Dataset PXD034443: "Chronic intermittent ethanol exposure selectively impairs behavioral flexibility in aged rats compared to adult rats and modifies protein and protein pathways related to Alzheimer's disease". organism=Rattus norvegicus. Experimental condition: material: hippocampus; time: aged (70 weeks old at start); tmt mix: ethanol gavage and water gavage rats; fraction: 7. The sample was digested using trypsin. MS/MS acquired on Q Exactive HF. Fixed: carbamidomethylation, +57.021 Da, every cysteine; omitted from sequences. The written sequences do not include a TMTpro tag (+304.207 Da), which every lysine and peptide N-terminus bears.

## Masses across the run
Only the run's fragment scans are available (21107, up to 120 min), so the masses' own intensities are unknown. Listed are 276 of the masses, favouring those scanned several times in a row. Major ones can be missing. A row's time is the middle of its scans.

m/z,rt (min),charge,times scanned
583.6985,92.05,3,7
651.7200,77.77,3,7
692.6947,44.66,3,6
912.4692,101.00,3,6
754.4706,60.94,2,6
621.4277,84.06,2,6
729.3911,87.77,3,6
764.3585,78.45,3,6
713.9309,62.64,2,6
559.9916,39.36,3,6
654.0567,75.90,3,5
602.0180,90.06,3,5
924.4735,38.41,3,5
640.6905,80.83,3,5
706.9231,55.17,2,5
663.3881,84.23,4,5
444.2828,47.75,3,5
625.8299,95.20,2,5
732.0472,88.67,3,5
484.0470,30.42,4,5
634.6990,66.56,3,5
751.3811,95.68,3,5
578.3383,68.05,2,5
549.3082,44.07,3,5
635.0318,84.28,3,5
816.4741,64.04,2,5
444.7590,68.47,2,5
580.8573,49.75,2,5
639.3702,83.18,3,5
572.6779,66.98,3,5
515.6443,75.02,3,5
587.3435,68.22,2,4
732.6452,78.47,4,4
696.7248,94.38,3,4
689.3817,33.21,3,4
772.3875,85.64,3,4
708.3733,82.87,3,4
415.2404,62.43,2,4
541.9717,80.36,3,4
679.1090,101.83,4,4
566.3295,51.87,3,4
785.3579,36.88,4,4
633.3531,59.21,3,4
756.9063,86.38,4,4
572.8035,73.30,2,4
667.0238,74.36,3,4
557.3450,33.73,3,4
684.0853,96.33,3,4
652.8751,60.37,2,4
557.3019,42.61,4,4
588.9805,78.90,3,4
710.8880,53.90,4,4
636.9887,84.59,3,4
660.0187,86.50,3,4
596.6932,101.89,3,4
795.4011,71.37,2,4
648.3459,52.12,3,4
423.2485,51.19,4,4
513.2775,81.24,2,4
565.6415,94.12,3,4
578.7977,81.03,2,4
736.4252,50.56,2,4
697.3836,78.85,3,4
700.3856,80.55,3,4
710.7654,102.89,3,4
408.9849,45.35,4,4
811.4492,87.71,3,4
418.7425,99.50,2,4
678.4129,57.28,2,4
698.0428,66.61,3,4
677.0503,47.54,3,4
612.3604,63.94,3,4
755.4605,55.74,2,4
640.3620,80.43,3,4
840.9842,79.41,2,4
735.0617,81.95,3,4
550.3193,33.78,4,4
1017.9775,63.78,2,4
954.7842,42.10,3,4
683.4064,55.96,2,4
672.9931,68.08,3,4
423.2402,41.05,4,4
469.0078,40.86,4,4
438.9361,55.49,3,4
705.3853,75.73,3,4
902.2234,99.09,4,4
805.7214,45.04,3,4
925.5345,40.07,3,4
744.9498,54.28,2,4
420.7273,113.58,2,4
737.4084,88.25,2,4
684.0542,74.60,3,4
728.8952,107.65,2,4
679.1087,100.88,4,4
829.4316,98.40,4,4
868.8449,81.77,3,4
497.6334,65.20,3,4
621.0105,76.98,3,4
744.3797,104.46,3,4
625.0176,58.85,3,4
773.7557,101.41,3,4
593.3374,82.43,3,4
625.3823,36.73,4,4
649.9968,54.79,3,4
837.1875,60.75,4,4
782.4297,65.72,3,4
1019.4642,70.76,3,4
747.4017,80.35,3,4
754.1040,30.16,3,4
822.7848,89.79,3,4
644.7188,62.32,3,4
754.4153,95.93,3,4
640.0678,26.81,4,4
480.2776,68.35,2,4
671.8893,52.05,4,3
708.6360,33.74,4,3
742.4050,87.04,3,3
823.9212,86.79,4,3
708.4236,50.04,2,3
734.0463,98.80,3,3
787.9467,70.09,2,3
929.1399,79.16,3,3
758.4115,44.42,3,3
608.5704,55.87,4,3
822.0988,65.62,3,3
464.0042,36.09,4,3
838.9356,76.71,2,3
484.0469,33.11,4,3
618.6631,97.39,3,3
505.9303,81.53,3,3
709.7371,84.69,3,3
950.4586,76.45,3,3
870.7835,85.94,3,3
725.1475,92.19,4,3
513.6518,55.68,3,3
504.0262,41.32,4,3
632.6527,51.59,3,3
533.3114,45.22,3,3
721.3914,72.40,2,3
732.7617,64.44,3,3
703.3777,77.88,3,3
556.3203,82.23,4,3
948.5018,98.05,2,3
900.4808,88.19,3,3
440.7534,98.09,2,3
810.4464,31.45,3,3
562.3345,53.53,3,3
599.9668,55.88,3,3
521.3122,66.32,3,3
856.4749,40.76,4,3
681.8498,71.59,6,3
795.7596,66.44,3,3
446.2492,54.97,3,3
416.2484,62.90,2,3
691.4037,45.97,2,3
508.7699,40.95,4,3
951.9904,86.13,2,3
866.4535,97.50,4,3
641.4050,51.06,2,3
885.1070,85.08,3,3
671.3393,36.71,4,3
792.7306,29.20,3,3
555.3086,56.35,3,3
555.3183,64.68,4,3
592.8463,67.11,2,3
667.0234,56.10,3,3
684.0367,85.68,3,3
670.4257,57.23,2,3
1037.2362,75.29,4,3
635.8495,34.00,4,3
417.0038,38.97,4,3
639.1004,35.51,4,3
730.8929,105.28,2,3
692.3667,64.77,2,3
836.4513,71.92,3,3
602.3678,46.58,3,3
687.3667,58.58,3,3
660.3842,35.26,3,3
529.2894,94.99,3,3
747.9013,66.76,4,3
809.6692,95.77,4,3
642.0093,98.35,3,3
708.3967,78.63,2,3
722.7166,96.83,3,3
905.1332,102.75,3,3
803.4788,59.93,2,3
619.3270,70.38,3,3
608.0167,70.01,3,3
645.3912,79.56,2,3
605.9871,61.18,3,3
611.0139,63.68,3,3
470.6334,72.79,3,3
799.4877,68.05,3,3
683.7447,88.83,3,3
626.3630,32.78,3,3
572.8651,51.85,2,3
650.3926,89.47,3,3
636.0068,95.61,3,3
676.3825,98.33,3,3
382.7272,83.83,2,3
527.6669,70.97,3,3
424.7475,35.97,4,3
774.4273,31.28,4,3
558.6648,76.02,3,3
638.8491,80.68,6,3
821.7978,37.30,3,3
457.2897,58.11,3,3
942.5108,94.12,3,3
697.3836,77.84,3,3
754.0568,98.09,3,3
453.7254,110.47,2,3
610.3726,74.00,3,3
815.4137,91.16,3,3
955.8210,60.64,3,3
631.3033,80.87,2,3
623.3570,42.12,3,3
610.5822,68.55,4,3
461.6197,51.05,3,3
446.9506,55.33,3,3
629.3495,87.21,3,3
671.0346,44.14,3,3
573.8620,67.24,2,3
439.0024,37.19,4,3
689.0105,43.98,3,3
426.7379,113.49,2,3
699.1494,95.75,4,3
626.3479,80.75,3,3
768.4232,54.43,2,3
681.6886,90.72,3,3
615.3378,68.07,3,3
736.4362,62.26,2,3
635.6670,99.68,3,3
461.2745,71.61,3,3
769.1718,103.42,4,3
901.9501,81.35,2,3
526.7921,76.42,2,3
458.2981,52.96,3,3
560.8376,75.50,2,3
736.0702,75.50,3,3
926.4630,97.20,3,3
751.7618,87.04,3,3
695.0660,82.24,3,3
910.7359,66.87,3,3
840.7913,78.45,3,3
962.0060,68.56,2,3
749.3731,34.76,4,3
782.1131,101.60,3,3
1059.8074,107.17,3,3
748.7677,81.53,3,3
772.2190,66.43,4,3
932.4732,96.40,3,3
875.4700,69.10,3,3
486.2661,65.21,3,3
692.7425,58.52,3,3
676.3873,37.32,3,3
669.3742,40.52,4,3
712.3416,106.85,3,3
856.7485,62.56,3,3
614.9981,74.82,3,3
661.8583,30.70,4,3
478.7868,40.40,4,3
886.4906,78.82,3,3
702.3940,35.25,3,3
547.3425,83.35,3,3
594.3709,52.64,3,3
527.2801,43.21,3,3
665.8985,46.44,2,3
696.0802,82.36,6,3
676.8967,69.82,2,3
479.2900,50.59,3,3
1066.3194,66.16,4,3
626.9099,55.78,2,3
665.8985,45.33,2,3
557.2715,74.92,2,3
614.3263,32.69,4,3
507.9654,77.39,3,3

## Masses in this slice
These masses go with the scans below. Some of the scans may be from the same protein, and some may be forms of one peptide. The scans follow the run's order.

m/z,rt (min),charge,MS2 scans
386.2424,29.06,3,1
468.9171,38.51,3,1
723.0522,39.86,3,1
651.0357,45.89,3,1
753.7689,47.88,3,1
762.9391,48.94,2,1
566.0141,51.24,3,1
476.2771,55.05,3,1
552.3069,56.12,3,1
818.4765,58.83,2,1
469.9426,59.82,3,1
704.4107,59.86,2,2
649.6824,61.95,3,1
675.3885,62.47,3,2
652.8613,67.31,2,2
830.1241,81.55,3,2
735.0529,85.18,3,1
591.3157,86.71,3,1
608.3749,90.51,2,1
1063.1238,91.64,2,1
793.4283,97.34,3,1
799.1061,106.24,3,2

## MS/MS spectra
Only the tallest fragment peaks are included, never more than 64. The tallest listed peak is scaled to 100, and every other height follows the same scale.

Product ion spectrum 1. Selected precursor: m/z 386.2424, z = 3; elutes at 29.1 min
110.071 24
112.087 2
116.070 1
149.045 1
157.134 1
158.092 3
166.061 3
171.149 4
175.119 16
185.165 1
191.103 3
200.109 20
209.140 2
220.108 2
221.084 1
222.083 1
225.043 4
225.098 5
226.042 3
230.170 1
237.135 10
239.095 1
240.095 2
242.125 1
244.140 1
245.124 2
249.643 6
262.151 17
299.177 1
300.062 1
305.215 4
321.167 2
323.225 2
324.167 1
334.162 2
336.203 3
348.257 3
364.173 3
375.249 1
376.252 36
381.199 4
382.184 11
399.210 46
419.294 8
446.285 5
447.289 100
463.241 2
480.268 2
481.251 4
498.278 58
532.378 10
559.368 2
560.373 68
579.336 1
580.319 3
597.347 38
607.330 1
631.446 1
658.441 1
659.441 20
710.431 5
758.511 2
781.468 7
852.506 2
Likeliest peptide: AAIVVHSR (99%)
Protein: Arachidonate--CoA ligase (Slc27a4, A6JTS4)
Annotated peaks: 175.119 [y1], 262.151 [y2], 399.210 [y3], 200.109 [y3++], 498.278 [y4], 249.643 [y4++], 597.347 [y5], 299.177 [y5++], 710.431 [y6], 781.468 [y7], 376.252 [b1], 447.289 [b2], 560.373 [b3], 659.441 [b4], 758.511 [b5], 158.092 [y1-NH3], 244.140 [y2-H2O], 245.124 [y2-NH3], 381.199 [y3-H2O], 382.184 [y3-NH3], 191.103 [y3-H2O++], 480.268 [y4-H2O], 481.251 [y4-NH3], 579.336 [y5-H2O], 580.319 [y5-NH3], 348.257 [a1], 419.294 [a2], 532.378 [a3], 631.446 [a4], 209.140 [int VH-CO], 225.098 [int HS], 237.135 [int VH], 324.167 [int VHS], 336.203 [int VVH], 110.071 [H immonium], 112.087 [R-NH3 immonium], 305.215 [intact tag]

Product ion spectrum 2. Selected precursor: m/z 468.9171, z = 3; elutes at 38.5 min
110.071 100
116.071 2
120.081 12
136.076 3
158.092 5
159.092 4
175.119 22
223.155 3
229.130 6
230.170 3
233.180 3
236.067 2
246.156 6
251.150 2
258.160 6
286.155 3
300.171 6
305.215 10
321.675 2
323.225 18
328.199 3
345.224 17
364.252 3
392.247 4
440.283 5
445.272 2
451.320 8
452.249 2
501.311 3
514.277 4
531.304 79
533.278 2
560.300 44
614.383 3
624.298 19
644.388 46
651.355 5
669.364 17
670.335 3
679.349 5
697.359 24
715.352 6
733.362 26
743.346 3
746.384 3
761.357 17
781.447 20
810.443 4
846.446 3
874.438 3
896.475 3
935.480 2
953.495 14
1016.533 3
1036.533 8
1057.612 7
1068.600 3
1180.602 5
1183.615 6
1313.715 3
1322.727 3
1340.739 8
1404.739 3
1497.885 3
Likeliest peptide: M[+15.9949]GDHLWVAR (99%)
Protein: Glutamine synthetase (Glul, P09606)
Annotated peaks: 175.119 [y1], 246.156 [y2], 345.224 [y3], 531.304 [y4], 644.388 [y5], 781.447 [y6], 896.475 [y7], 953.495 [y8], 452.249 [b1], 624.298 [b3], 761.357 [b4], 874.438 [b5], 158.092 [y1-NH3], 229.130 [y2-NH3], 328.199 [y3-NH3], 514.277 [y4-NH3], 935.480 [y8-H2O], 445.272 [b2-CH4SO], 560.300 [b3-CH4SO], 697.359 [b4-CH4SO], 743.346 [b4-H2O], 810.443 [b5-CH4SO], 733.362 [a4], 846.446 [a5], 1404.739 [precursor], 223.155 [int HL-CO], 251.150 [int HL], 258.160 [int WV-CO], 286.155 [int WV], 300.171 [int LW], 110.071 [H immonium], 159.092 [W immonium], 305.215 [intact tag]

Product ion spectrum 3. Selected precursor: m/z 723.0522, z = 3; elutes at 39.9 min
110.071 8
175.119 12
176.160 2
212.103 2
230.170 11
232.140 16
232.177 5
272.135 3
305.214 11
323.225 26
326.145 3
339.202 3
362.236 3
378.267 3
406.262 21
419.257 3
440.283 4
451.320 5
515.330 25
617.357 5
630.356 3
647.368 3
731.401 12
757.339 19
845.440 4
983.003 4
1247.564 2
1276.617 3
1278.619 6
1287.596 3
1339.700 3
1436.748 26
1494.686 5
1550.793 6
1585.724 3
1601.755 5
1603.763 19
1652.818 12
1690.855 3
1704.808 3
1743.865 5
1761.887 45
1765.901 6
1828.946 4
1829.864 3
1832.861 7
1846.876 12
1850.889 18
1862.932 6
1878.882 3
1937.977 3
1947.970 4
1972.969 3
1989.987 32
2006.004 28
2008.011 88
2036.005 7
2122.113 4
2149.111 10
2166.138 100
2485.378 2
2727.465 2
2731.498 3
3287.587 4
Likeliest peptide: TPNCPKQIMGCPR (35%)
Protein: Serine protease inhibitor Kazal-type 1 (Spink1, P09655), if the peptide is right
Annotated peaks: 175.119 [y1], 1550.793 [y10], 1761.887 [y12], 406.262 [b1], 617.357 [b3], 378.267 [a1], 305.214 [intact tag]

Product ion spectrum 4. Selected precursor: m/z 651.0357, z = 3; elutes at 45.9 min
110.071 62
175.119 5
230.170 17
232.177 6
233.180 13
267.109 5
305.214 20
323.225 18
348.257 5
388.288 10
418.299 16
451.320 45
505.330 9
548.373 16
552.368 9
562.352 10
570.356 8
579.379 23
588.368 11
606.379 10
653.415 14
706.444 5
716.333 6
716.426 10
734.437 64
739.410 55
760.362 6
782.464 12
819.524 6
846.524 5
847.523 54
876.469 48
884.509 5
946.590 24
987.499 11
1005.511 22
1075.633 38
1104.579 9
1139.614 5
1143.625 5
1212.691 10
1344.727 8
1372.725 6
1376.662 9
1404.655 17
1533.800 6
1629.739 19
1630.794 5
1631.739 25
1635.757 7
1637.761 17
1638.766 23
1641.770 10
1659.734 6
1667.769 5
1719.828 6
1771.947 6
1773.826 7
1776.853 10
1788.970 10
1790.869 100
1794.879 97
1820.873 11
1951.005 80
Likeliest peptide: LSTQLVEHCQK (99%)
Protein: Dystrophin (Dmd, P11530)
Annotated peaks: 451.320 [y1], 579.379 [y2], 739.410 [y3], 876.469 [y4], 1005.511 [y5], 1104.579 [y6], 1533.800 [y10], 418.299 [b1], 505.330 [b2], 606.379 [b3], 734.437 [b4], 847.523 [b5], 946.590 [b6], 1075.633 [b7], 1212.691 [b8], 1372.725 [b9], 562.352 [y2-NH3], 987.499 [y5-H2O], 588.368 [b3-H2O], 716.426 [b4-H2O], 706.444 [a4], 819.524 [a5], 1344.727 [a9], 267.109 [int EH], 110.071 [H immonium], 305.214 [intact tag]

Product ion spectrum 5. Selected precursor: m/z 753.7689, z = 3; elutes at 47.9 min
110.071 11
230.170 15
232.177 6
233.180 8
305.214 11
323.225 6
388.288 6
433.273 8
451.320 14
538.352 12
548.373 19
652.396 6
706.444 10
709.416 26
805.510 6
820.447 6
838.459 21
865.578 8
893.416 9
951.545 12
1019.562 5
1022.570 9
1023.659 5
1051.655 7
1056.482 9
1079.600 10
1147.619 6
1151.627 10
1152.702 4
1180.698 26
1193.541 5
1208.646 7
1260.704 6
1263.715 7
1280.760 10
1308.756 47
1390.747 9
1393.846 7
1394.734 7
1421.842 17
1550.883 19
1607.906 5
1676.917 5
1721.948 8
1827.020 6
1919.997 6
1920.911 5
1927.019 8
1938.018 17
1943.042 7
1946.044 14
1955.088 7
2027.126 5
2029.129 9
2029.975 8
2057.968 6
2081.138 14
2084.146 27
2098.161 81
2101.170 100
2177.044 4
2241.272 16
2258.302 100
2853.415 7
Likeliest peptide: QKWEQIEGNSK (99%)
Protein: Polypeptide N-acetylgalactosaminyltransferase (Galnt2, D3ZFD2)
Annotated peaks: 451.320 [y1], 538.352 [y2], 652.396 [y3], 709.416 [y4], 838.459 [y5], 951.545 [y6], 1079.600 [y7], 1208.646 [y8], 1394.734 [y9], 1827.020 [y10], 433.273 [b1], 865.578 [b2], 1051.655 [b3], 1180.698 [b4], 1308.756 [b5], 1421.842 [b6], 1550.883 [b7], 1607.906 [b8], 1721.948 [b9], 820.447 [y5-H2O], 1023.659 [a3], 1152.702 [a4], 1280.760 [a5], 1393.846 [a6], 305.214 [intact tag]

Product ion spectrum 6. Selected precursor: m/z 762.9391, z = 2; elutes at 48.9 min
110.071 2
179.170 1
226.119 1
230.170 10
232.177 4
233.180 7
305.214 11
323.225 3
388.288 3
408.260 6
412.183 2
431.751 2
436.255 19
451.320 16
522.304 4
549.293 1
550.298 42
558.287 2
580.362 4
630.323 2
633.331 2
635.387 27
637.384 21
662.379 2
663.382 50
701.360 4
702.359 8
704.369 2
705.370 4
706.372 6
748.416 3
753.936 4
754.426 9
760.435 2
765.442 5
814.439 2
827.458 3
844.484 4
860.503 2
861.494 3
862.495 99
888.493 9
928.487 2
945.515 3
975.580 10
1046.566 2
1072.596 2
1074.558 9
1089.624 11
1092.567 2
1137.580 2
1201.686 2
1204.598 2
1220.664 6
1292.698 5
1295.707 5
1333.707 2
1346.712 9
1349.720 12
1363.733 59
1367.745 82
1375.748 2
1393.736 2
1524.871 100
Likeliest peptide: MNLPQGEK (99%)
Protein: Glutamine synthetase (Glul, P09606)
Annotated peaks: 451.320 [y1], 580.362 [y2], 637.384 [y3], 765.442 [y4], 862.495 [y5], 431.751 [y5++], 975.580 [y6], 1089.624 [y7], 436.255 [b1], 550.298 [b2], 663.382 [b3], 760.435 [b4], 888.493 [b5], 945.515 [b6], 1074.558 [b7], 748.416 [y4-NH3], 844.484 [y5-H2O], 1072.596 [y7-NH3], 928.487 [b6-NH3], 408.260 [a1], 522.304 [a2], 635.387 [a3], 860.503 [a5], 1046.566 [a7], 753.936 [precursor-H2O++], 754.426 [precursor-NH3++], 1524.871 [precursor], 226.119 [int PQ], 412.183 [int PQGE], 305.214 [intact tag]

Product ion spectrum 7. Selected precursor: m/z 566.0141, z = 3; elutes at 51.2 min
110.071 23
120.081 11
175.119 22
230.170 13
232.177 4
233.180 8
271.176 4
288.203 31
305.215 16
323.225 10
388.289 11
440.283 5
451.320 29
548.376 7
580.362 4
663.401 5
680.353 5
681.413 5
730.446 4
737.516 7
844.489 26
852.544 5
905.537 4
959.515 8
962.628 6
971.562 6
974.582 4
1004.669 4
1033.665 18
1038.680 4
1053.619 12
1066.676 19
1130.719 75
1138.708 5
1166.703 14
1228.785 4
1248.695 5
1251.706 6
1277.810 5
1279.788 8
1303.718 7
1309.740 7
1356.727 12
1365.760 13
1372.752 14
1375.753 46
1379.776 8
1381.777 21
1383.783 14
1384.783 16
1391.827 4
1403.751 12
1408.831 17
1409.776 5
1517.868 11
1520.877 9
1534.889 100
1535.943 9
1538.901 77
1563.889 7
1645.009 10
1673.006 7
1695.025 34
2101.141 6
Likeliest peptide: KDNSILEIR (99%)
Protein: Leucine-rich repeat transmembrane protein FLRT3 (Flrt3, B1H234)
Annotated peaks: 175.119 [y1], 288.203 [y2], 730.446 [y6], 844.489 [y7], 959.515 [y8], 737.516 [b1], 852.544 [b2], 1053.619 [b4], 1166.703 [b5], 1279.788 [b6], 1408.831 [b7], 271.176 [y2-NH3], 1138.708 [a5], 305.215 [intact tag]

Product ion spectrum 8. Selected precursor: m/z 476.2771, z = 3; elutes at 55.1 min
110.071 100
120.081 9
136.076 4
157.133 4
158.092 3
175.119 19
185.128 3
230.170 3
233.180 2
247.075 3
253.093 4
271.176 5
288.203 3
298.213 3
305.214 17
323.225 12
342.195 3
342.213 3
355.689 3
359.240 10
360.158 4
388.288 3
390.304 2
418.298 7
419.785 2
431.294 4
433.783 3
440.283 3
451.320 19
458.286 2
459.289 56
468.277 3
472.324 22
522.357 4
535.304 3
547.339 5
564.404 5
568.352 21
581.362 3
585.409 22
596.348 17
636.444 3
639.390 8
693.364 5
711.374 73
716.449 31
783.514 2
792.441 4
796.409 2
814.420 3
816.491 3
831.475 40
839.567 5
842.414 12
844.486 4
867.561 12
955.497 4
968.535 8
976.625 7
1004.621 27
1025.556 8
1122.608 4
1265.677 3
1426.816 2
Likeliest peptide: PGHDMLLAIR (99%)
Protein: Exocyst complex component 1 (Exoc1, A0A8I5ZLJ5)
Annotated peaks: 175.119 [y1], 288.203 [y2], 359.240 [y3], 472.324 [y4], 585.409 [y5], 716.449 [y6], 831.475 [y7], 968.535 [y8], 1025.556 [y9], 459.289 [b2], 596.348 [b3], 711.374 [b4], 842.414 [b5], 955.497 [b6], 158.092 [y1-NH3], 271.176 [y2-NH3], 342.213 [y3-NH3], 693.364 [b4-H2O], 431.294 [a2], 568.352 [a3], 814.420 [a5], 1426.816 [precursor], 157.133 [int LA-CO], 185.128 [int LA], 247.075 [int DM], 253.093 [int HD], 298.213 [int LLA], 360.158 [int DML], 110.071 [H immonium], 305.214 [intact tag]

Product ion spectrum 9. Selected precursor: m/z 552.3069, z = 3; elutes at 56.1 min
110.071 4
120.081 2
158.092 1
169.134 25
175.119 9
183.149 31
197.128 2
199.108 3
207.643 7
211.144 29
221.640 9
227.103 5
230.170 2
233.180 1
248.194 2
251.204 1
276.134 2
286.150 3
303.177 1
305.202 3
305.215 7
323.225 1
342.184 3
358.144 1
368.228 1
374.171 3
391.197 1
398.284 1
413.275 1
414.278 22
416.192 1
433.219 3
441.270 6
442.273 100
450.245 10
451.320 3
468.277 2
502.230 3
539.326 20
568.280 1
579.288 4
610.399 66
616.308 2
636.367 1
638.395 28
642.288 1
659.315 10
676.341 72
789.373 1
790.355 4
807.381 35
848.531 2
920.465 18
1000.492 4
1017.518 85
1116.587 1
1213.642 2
Likeliest peptide: HPVPLMPEFQR (99%)
Protein: BMP/retinoic acid-inducible neural-specific protein 1 (Brinp1, Q925T8)
Annotated peaks: 175.119 [y1], 303.177 [y2], 450.245 [y3], 579.288 [y4], 676.341 [y5], 807.381 [y6], 920.465 [y7], 1017.518 [y8], 1116.587 [y9], 1213.642 [y10], 442.273 [b1], 221.640 [b1++], 539.326 [b2], 638.395 [b3], 368.228 [b4++], 848.531 [b5], 158.092 [y1-NH3], 286.150 [y2-NH3], 433.219 [y3-NH3], 659.315 [y5-NH3], 789.373 [y6-H2O], 790.355 [y6-NH3], 1000.492 [y8-NH3], 414.278 [a1], 610.399 [a3], 169.134 [int PV-CO], 183.149 [int PL-CO], 197.128 [int PV], 199.108 [int PE-CO], 211.144 [int PL], 227.103 [int PE], 276.134 [int FQ], 342.184 [int PLM], 358.144 [int MPE], 374.171 [int PEF], 502.230 [int PEFQ], 568.280 [int PLMPE], 110.071 [H immonium], 120.081 [F immonium], 305.215 [intact tag]

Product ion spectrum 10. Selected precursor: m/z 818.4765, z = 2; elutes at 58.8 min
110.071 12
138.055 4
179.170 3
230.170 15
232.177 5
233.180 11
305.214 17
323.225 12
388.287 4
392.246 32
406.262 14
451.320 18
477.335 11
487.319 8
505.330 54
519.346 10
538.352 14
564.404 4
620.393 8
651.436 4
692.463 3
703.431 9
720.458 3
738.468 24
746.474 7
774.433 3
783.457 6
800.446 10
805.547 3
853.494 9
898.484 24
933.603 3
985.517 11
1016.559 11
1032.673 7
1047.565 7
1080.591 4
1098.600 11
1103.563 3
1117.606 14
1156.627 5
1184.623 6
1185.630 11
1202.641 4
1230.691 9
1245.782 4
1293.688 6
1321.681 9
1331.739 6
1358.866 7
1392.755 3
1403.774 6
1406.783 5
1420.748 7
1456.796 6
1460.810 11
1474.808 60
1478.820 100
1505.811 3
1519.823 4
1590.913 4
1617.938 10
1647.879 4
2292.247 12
Likeliest peptide: TITYDSLSK (99%)
Protein: Leucine-rich repeat transmembrane protein FLRT3 (Flrt3, B1H234)
Annotated peaks: 451.320 [y1], 538.352 [y2], 651.436 [y3], 738.468 [y4], 853.494 [y5], 1016.559 [y6], 1117.606 [y7], 1230.691 [y8], 406.262 [b1], 519.346 [b2], 620.393 [b3], 783.457 [b4], 898.484 [b5], 985.517 [b6], 1098.600 [b7], 1185.630 [b8], 720.458 [y4-H2O], 1080.591 [b7-H2O], 305.214 [intact tag]

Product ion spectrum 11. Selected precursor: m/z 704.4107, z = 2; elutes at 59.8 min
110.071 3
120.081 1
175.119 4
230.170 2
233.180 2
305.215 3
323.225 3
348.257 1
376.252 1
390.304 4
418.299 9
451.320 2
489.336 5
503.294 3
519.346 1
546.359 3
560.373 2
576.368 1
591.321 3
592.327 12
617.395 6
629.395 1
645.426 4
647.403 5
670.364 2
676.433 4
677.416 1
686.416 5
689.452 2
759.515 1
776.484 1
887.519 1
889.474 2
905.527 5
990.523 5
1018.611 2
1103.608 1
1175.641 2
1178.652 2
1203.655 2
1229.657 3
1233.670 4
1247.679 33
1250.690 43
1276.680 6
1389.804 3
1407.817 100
Likeliest peptide: LTGLSEISQR (90%)
Protein: Dedicator of cytokinesis 10 (Dock10, A0ABK0KZN9)
Annotated peaks: 175.119 [y1], 503.294 [y4], 889.474 [y8], 990.523 [y9], 418.299 [b1], 519.346 [b2], 576.368 [b3], 689.452 [b4], 776.484 [b5], 905.527 [b6], 1018.611 [b7], 887.519 [b6-H2O], 390.304 [a1], 1407.817 [precursor], 305.215 [intact tag]

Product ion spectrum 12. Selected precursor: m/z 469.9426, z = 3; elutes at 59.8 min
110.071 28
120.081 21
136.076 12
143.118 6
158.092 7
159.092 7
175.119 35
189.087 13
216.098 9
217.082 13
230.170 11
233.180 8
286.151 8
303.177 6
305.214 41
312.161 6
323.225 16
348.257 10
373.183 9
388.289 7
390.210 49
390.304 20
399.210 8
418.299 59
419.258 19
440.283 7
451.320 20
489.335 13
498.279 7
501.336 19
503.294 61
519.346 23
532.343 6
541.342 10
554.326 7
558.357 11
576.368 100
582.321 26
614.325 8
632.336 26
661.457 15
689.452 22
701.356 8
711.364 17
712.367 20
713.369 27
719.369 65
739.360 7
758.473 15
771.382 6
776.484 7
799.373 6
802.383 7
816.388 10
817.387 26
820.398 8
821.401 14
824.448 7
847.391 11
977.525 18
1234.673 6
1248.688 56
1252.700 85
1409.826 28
Same neutral mass as scan 11, in a different charge state and at about the same time. Shared peaks include that scan's b1, b2, b3, b4, b5, y1 and y4.
Likeliest peptide: LTGLSEISQR (99%)
Protein: Dedicator of cytokinesis 10 (Dock10, A0ABK0KZN9)
Annotated peaks: 175.119 [y1], 303.177 [y2], 390.210 [y3], 503.294 [y4], 632.336 [y5], 719.369 [y6], 418.299 [b1], 519.346 [b2], 576.368 [b3], 689.452 [b4], 776.484 [b5], 158.092 [y1-NH3], 286.151 [y2-NH3], 373.183 [y3-NH3], 614.325 [y5-H2O], 701.356 [y6-H2O], 501.336 [b2-H2O], 558.357 [b3-H2O], 758.473 [b5-H2O], 390.304 [a1], 661.457 [a4], 189.087 [int SE-CO], 216.098 [int SQ], 217.082 [int SE], 305.214 [intact tag]

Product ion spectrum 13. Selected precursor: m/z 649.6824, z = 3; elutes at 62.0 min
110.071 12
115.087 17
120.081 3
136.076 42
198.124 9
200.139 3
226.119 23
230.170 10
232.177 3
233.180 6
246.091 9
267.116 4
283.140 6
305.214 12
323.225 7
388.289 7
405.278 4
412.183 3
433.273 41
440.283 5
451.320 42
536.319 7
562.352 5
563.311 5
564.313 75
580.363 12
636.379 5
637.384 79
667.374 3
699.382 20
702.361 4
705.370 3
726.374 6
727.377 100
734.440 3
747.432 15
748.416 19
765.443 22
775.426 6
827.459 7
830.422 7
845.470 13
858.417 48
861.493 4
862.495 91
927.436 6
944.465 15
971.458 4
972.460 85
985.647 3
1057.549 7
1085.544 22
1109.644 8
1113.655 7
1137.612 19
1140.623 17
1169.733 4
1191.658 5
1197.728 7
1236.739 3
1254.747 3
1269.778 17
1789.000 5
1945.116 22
Relative to scan 6, the neutral mass is about 422.16 Da heavier. Shared peaks include scan 6's y1, y2, y3, y4 and y5. Moved by the same mass: scan 6's b1 to 858.417 (b4 here), b2 to 972.460 (b5 here), b3 to 1085.544 (b6 here).
Likeliest peptide: QMYMNLPQGEK (99%)
Protein: Glutamine synthetase (Glul, P09606)
Annotated peaks: 451.320 [y1], 580.363 [y2], 637.384 [y3], 765.443 [y4], 862.495 [y5], 433.273 [b1], 564.313 [b2], 727.377 [b3], 858.417 [b4], 972.460 [b5], 1085.544 [b6], 562.352 [y2-H2O], 747.432 [y4-H2O], 748.416 [y4-NH3], 845.470 [y5-NH3], 405.278 [a1], 536.319 [a2], 699.382 [a3], 830.422 [a4], 944.465 [a5], 1057.549 [a6], 198.124 [int PQ-CO], 226.119 [int PQ], 246.091 [int MN], 283.140 [int PQG], 412.183 [int PQGE], 136.076 [Y immonium], 305.214 [intact tag]

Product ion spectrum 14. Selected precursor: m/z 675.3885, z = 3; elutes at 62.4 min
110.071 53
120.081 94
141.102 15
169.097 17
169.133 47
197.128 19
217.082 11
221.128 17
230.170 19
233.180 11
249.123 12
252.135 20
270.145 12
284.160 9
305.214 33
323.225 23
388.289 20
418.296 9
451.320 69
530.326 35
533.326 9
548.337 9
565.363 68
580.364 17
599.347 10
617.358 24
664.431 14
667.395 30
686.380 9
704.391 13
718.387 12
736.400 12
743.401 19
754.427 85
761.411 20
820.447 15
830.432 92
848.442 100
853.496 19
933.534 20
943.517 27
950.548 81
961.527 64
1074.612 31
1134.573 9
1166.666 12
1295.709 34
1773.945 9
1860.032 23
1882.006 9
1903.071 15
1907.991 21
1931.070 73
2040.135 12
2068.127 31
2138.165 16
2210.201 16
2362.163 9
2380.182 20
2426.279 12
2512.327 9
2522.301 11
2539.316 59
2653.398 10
Likeliest peptide: PQSSGSLLPVSSEK (99%)
Protein: Exocyst complex component 1 (Exoc1, A0A8I5ZLJ5)
Annotated peaks: 451.320 [y1], 580.364 [y2], 667.395 [y3], 754.427 [y4], 853.496 [y5], 950.548 [y6], 530.326 [b2], 617.358 [b3], 704.391 [b4], 761.411 [b5], 848.442 [b6], 961.527 [b7], 1074.612 [b8], 599.347 [b3-H2O], 686.380 [b4-H2O], 743.401 [b5-H2O], 830.432 [b6-H2O], 943.517 [b7-H2O], 820.447 [a6], 933.534 [a7], 169.133 [int PV-CO], 197.128 [int PV], 217.082 [int SE], 284.160 [int PVS], 305.214 [intact tag]

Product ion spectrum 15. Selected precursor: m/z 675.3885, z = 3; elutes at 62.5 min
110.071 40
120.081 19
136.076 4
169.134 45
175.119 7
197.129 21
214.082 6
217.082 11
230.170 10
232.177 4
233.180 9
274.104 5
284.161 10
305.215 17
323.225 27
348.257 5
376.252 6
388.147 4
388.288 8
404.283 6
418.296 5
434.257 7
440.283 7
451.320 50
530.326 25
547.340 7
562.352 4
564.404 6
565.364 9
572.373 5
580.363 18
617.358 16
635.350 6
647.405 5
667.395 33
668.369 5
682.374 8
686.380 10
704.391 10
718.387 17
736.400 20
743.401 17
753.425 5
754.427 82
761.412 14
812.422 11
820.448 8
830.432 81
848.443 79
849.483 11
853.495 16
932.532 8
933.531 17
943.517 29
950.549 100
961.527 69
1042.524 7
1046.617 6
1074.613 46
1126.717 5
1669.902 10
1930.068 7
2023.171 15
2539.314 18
Same precursor as scan 14 and at about the same time. The peaks in common include that scan's b7, b8, y1, y2, y3, y4, y5 and y6.
Likeliest peptide: PQSSGSLLPVSSEK (99%)
Protein: Exocyst complex component 1 (Exoc1, A0A8I5ZLJ5)
Annotated peaks: 451.320 [y1], 580.363 [y2], 667.395 [y3], 754.427 [y4], 853.495 [y5], 950.549 [y6], 530.326 [b2], 617.358 [b3], 704.391 [b4], 761.412 [b5], 848.443 [b6], 961.527 [b7], 1074.613 [b8], 562.352 [y2-H2O], 932.532 [y6-H2O], 686.380 [b4-H2O], 743.401 [b5-H2O], 830.432 [b6-H2O], 943.517 [b7-H2O], 820.448 [a6], 933.531 [a7], 1046.617 [a8], 169.134 [int PV-CO], 197.129 [int PV], 217.082 [int SE], 284.161 [int PVS], 305.215 [intact tag]

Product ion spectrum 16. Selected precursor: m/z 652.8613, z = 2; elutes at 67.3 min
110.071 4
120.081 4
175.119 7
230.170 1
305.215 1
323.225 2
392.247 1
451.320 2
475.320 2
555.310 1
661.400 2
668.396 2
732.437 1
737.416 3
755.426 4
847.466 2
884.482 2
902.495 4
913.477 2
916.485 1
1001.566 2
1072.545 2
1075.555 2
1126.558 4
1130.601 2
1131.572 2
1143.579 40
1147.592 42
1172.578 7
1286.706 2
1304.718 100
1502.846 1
Likeliest peptide: SYLSFVER (90%)
Protein: BMP/retinoic acid-inducible neural-specific protein 1 (Brinp1, Q925T8)
Annotated peaks: 175.119 [y1], 913.477 [y7], 392.247 [b1], 555.310 [b2], 668.396 [b3], 755.426 [b4], 902.495 [b5], 1001.566 [b6], 1130.601 [b7], 737.416 [b4-H2O], 884.482 [b5-H2O], 1304.718 [precursor], 120.081 [F immonium], 305.215 [intact tag]

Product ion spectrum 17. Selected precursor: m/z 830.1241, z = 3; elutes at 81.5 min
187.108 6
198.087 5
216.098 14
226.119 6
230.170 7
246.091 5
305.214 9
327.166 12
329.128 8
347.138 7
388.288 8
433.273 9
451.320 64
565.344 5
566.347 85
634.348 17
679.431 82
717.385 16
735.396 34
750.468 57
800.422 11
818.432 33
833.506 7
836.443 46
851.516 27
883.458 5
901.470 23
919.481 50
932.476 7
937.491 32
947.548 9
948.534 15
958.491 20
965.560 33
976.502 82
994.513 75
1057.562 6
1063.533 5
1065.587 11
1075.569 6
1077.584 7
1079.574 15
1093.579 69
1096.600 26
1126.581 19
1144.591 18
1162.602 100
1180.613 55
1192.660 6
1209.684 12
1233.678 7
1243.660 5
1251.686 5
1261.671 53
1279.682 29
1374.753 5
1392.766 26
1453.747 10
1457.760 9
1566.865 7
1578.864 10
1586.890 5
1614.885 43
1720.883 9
Likeliest peptide: QNSTTTGVSVIMNTALDK (99%)
Protein: Serine/threonine-protein kinase DCLK2 (Dclk2, Q5MPA9)
Annotated peaks: 451.320 [y1], 566.347 [y2], 679.431 [y3], 750.468 [y4], 851.516 [y5], 965.560 [y6], 1096.600 [y7], 1209.684 [y8], 433.273 [b1], 634.348 [b3], 735.396 [b4], 836.443 [b5], 937.491 [b6], 994.513 [b7], 1093.579 [b8], 1180.613 [b9], 1279.682 [b10], 1392.766 [b11], 833.506 [y5-H2O], 947.548 [y6-H2O], 948.534 [y6-NH3], 1079.574 [y7-NH3], 1192.660 [y8-NH3], 717.385 [b4-H2O], 818.432 [b5-H2O], 919.481 [b6-H2O], 976.502 [b7-H2O], 1075.569 [b8-H2O], 1162.602 [b9-H2O], 1261.671 [b10-H2O], 1374.753 [b11-H2O], 1720.883 [b14-H2O], 1065.587 [a8], 1251.686 [a10], 187.108 [int VS], 198.087 [int NT-H2O], 216.098 [int NT], 246.091 [int MN], 329.128 [int MNT-H2O], 347.138 [int MNT], 305.214 [intact tag]

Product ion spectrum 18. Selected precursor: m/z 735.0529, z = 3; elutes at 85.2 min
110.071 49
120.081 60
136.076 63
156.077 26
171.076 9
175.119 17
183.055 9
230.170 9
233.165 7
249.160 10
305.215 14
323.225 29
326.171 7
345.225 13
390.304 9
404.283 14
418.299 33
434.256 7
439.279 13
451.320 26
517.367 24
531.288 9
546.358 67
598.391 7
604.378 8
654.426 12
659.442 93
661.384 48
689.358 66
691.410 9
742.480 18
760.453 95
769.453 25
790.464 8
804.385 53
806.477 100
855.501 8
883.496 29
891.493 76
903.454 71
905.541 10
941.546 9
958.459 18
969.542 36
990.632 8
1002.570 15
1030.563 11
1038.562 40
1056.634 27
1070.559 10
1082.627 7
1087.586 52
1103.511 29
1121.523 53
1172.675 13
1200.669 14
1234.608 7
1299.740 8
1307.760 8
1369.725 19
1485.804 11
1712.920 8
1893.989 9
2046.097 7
Likeliest peptide: IQLM[+15.9949]YIW[+31.9898]VDGTGEGLR (90%)
Protein: Glutamine synthetase (Glul, P09606)
Annotated peaks: 175.119 [y1], 345.225 [y3], 531.288 [y5], 689.358 [y7], 804.385 [y8], 903.454 [y9], 1121.523 [y10], 1234.608 [y11], 418.299 [b1], 546.358 [b2], 659.442 [b3], 806.477 [b4], 969.542 [b5], 1082.627 [b6], 1103.511 [y10-H2O], 742.480 [b4-CH4SO], 905.541 [b5-CH4SO], 390.304 [a1], 941.546 [a5], 136.076 [Y immonium], 305.215 [intact tag]

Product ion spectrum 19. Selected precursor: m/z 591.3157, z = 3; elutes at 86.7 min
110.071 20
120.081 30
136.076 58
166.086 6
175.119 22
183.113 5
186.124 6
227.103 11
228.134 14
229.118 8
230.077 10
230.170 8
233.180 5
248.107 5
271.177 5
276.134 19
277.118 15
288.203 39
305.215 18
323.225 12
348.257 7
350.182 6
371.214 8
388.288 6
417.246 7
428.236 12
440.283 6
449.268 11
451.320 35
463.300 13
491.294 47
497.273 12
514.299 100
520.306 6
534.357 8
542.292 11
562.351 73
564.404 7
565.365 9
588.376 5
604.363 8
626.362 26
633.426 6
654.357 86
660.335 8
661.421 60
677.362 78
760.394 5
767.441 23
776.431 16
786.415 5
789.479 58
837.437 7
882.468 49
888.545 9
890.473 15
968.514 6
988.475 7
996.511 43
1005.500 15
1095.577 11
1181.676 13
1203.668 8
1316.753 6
Likeliest peptide: WYLDNVYPELR (99%)
Protein: Polypeptide N-acetylgalactosaminyltransferase (Galnt2, D3ZFD2)
Annotated peaks: 175.119 [y1], 288.203 [y2], 417.246 [y3], 514.299 [y4], 677.362 [y5], 776.431 [y6], 890.473 [y7], 1005.500 [y8], 491.294 [b1], 654.357 [b2], 767.441 [b3], 882.468 [b4], 996.511 [b5], 1095.577 [b6], 271.177 [y2-NH3], 497.273 [y4-NH3], 660.335 [y5-NH3], 988.475 [y8-NH3], 463.300 [a1], 626.362 [a2], 968.514 [a5], 227.103 [int PE], 229.118 [int LD], 230.077 [int DN], 136.076 [Y immonium], 305.215 [intact tag]

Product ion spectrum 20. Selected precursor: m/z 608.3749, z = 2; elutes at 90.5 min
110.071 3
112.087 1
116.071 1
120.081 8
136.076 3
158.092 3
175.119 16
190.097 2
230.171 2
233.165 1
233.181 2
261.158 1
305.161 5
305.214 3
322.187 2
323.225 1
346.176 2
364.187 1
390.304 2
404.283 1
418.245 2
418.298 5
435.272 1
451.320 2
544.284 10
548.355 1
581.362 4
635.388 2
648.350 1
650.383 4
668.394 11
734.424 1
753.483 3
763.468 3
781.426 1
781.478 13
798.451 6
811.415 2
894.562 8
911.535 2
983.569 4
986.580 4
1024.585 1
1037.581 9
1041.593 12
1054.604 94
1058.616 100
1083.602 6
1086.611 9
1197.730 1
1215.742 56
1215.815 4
Likeliest peptide: LYSLLFR (99%)
Protein: Complex III subunit 9 (Uqcr10, A0A9K3Y7E2)
Annotated peaks: 175.119 [y1], 322.187 [y2], 435.272 [y3], 548.355 [y4], 635.388 [y5], 798.451 [y6], 418.298 [b1], 581.362 [b2], 668.394 [b3], 781.478 [b4], 894.562 [b5], 158.092 [y1-NH3], 305.161 [y2-NH3], 418.245 [y3-NH3], 781.426 [y6-NH3], 650.383 [b3-H2O], 763.468 [b4-H2O], 390.304 [a1], 753.483 [a4], 1215.742 [precursor], 346.176 [int YSL-H2O], 364.187 [int YSL], 112.087 [R-NH3 immonium], 120.081 [F immonium], 136.076 [Y immonium], 305.214 [intact tag]

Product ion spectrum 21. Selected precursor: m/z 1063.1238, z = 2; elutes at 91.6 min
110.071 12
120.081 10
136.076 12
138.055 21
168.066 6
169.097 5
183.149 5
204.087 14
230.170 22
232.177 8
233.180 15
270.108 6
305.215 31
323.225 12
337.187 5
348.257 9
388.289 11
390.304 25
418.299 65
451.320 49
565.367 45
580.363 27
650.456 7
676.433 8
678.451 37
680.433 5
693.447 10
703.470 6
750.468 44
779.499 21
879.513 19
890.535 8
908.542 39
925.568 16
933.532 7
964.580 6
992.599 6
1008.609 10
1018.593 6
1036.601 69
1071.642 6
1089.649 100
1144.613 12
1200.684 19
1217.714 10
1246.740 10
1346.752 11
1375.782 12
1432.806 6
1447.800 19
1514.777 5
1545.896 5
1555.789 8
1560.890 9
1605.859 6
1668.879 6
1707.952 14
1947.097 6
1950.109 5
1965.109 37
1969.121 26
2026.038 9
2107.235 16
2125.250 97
Likeliest peptide: IFLTEQPLEGLEK (99%)
Protein: Dystrophin (Dmd, P11530)
Annotated peaks: 451.320 [y1], 580.363 [y2], 693.447 [y3], 750.468 [y4], 879.513 [y5], 992.599 [y6], 1089.649 [y7], 1217.714 [y8], 1346.752 [y9], 1447.800 [y10], 1560.890 [y11], 1707.952 [y12], 418.299 [b1], 565.367 [b2], 678.451 [b3], 779.499 [b4], 908.542 [b5], 1036.601 [b6], 1246.740 [b8], 1375.782 [b9], 1432.806 [b10], 1545.896 [b11], 1071.642 [y7-H2O], 1200.684 [y8-NH3], 890.535 [b5-H2O], 1018.593 [b6-H2O], 390.304 [a1], 650.456 [a3], 1008.609 [a6], 2125.250 [precursor], 120.081 [F immonium], 305.215 [intact tag]

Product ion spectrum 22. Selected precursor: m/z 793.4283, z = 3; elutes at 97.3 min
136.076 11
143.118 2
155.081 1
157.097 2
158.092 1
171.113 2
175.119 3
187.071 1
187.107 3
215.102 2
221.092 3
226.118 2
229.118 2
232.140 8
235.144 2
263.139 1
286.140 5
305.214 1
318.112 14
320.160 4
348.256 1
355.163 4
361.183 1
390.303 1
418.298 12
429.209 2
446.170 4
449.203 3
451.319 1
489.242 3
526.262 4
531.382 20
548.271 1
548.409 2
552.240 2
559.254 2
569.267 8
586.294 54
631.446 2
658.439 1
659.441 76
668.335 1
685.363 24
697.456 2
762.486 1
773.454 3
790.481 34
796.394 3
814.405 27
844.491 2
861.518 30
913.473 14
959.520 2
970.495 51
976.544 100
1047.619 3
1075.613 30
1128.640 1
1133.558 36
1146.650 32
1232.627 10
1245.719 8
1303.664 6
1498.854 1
Likeliest peptide: LLQMADVAVYGVEVPGAEGR (99%)
Protein: Arachidonate--CoA ligase (Slc27a4, A6JTS4)
Annotated peaks: 175.119 [y1], 232.140 [y2], 361.183 [y3], 489.242 [y5], 586.294 [y6], 685.363 [y7], 814.405 [y8], 913.473 [y9], 970.495 [y10], 1133.558 [y11], 1232.627 [y12], 1303.664 [y13], 418.298 [b1], 531.382 [b2], 659.441 [b3], 790.481 [b4], 861.518 [b5], 976.544 [b6], 1075.613 [b7], 1146.650 [b8], 1245.719 [b9], 158.092 [y1-NH3], 569.267 [y6-NH3], 668.335 [y7-NH3], 796.394 [y8-H2O], 773.454 [b4-NH3], 844.491 [b5-NH3], 959.520 [b6-NH3], 1128.640 [b8-H2O], 390.303 [a1], 631.446 [a3], 762.486 [a4], 1047.619 [a7], 143.118 [int VA-CO], 155.081 [int PG], 157.097 [int GV], 171.113 [int VA], 187.071 [int AD], 187.107 [int DV-CO], 215.102 [int DV], 221.092 [int YG], 226.118 [int PGA], 229.118 [int VE], 235.144 [int VY-CO], 263.139 [int VY], 286.140 [int ADV], 318.112 [int MAD], 320.160 [int VYG], 355.163 [int PGAE], 446.170 [int QMAD], 449.203 [int YGVE], 136.076 [Y immonium], 305.214 [intact tag]

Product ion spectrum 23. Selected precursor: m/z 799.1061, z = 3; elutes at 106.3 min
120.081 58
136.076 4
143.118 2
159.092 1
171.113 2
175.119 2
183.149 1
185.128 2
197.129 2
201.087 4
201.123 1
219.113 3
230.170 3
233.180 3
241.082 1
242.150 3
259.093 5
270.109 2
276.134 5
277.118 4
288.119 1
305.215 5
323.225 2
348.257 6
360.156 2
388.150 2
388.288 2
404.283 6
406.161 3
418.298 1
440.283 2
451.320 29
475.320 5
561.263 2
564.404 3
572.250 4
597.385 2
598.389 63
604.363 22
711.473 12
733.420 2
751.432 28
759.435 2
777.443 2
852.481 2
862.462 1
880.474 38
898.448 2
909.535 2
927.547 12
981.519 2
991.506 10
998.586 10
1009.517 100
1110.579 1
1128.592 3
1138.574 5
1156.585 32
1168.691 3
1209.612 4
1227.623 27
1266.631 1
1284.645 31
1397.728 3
Likeliest peptide: VAEFEEFAGLAESIFK (99%)
Protein: Exocyst complex component 1 (Exoc1, A0A8I5ZLJ5)
Annotated peaks: 451.320 [y1], 598.389 [y2], 711.473 [y3], 927.547 [y5], 998.586 [y6], 1168.691 [y8], 404.283 [b1], 475.320 [b2], 604.363 [b3], 751.432 [b4], 880.474 [b5], 1009.517 [b6], 1156.585 [b7], 1227.623 [b8], 1284.645 [b9], 1397.728 [b10], 909.535 [y5-H2O], 733.420 [b4-H2O], 862.462 [b5-H2O], 991.506 [b6-H2O], 1138.574 [b7-H2O], 1209.612 [b8-H2O], 1266.631 [b9-H2O], 852.481 [a5], 981.519 [a6], 1128.592 [a7], 143.118 [int GL-CO], 171.113 [int GL], 185.128 [int LA], 201.087 [int AE], 201.123 [int SI], 219.113 [int FA], 241.082 [int EE-H2O], 242.150 [int AGL], 259.093 [int EE], 270.109 [int AES-H2O], 276.134 [int FAG], 277.118 [int EF], 288.119 [int AES], 388.150 [int EFE-H2O], 406.161 [int EFE], 120.081 [F immonium], 305.215 [intact tag]

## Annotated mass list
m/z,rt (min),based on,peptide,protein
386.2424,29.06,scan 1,AAIVVHSR,Slc27a4
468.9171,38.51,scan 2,M[+15.9949]GDHLWVAR,Glul
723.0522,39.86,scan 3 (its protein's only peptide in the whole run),TPNCPKQIMGCPR (only a guess),"Spink1, if the peptide is right (rests on one peptide)"
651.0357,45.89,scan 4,LSTQLVEHCQK,Dmd
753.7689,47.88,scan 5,QKWEQIEGNSK,Galnt2
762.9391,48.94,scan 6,MNLPQGEK,Glul
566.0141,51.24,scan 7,KDNSILEIR,Flrt3
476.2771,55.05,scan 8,PGHDMLLAIR,Exoc1
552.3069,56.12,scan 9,HPVPLMPEFQR,Brinp1
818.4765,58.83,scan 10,TITYDSLSK,Flrt3
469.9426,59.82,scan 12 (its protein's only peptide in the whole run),LTGLSEISQR,Dock10 (rests on one peptide)
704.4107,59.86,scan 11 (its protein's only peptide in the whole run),LTGLSEISQR,Dock10 (rests on one peptide)
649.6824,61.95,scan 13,QMYMNLPQGEK,Glul
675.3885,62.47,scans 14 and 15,PQSSGSLLPVSSEK,Exoc1
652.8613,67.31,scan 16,SYLSFVER,Brinp1
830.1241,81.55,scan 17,QNSTTTGVSVIMNTALDK,Dclk2
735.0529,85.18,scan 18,IQLM[+15.9949]YIW[+31.9898]VDGTGEGLR,Glul
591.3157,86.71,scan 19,WYLDNVYPELR,Galnt2
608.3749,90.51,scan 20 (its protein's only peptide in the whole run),LYSLLFR,Uqcr10 (rests on one peptide)
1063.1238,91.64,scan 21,IFLTEQPLEGLEK,Dmd
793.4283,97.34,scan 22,LLQMADVAVYGVEVPGAEGR,Slc27a4
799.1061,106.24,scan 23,VAEFEEFAGLAESIFK,Exoc1

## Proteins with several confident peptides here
- Scans 1 and 22: 2 peptides of Arachidonate--CoA ligase (Slc27a4, A6JTS4). These scans cover residues 255-262 and 528-547 of its 643 residues.
- Scans 2, 6, 13 and 18: 4 peptides of Glutamine synthetase (Glul, P09606). These scans cover residues 15-41 and 214-222 of its 373 residues.
- Scans 4 and 21: 2 peptides of Dystrophin (Dmd, P11530). These scans cover residues 1033-1043 and 2863-2875 of its 3677 residues.
- Scans 5 and 19: 2 peptides of Polypeptide N-acetylgalactosaminyltransferase (Galnt2, D3ZFD2). These scans cover residues 505-515 and 597-607 of its 648 residues.
- Scans 7 and 10: 2 peptides of Leucine-rich repeat transmembrane protein FLRT3 (Flrt3, B1H234). These scans cover residues 118-126 and 582-590 of its 649 residues.
- Scans 8, 14, 15 and 23: 3 peptides of Exocyst complex component 1 (Exoc1, A0A8I5ZLJ5). These scans cover residues 328-337, 588-601 and 700-715 of its 919 residues.
- Scans 9 and 16: 2 peptides of BMP/retinoic acid-inducible neural-specific protein 1 (Brinp1, Q925T8). These scans cover residues 53-60 and 93-103 of its 760 residues.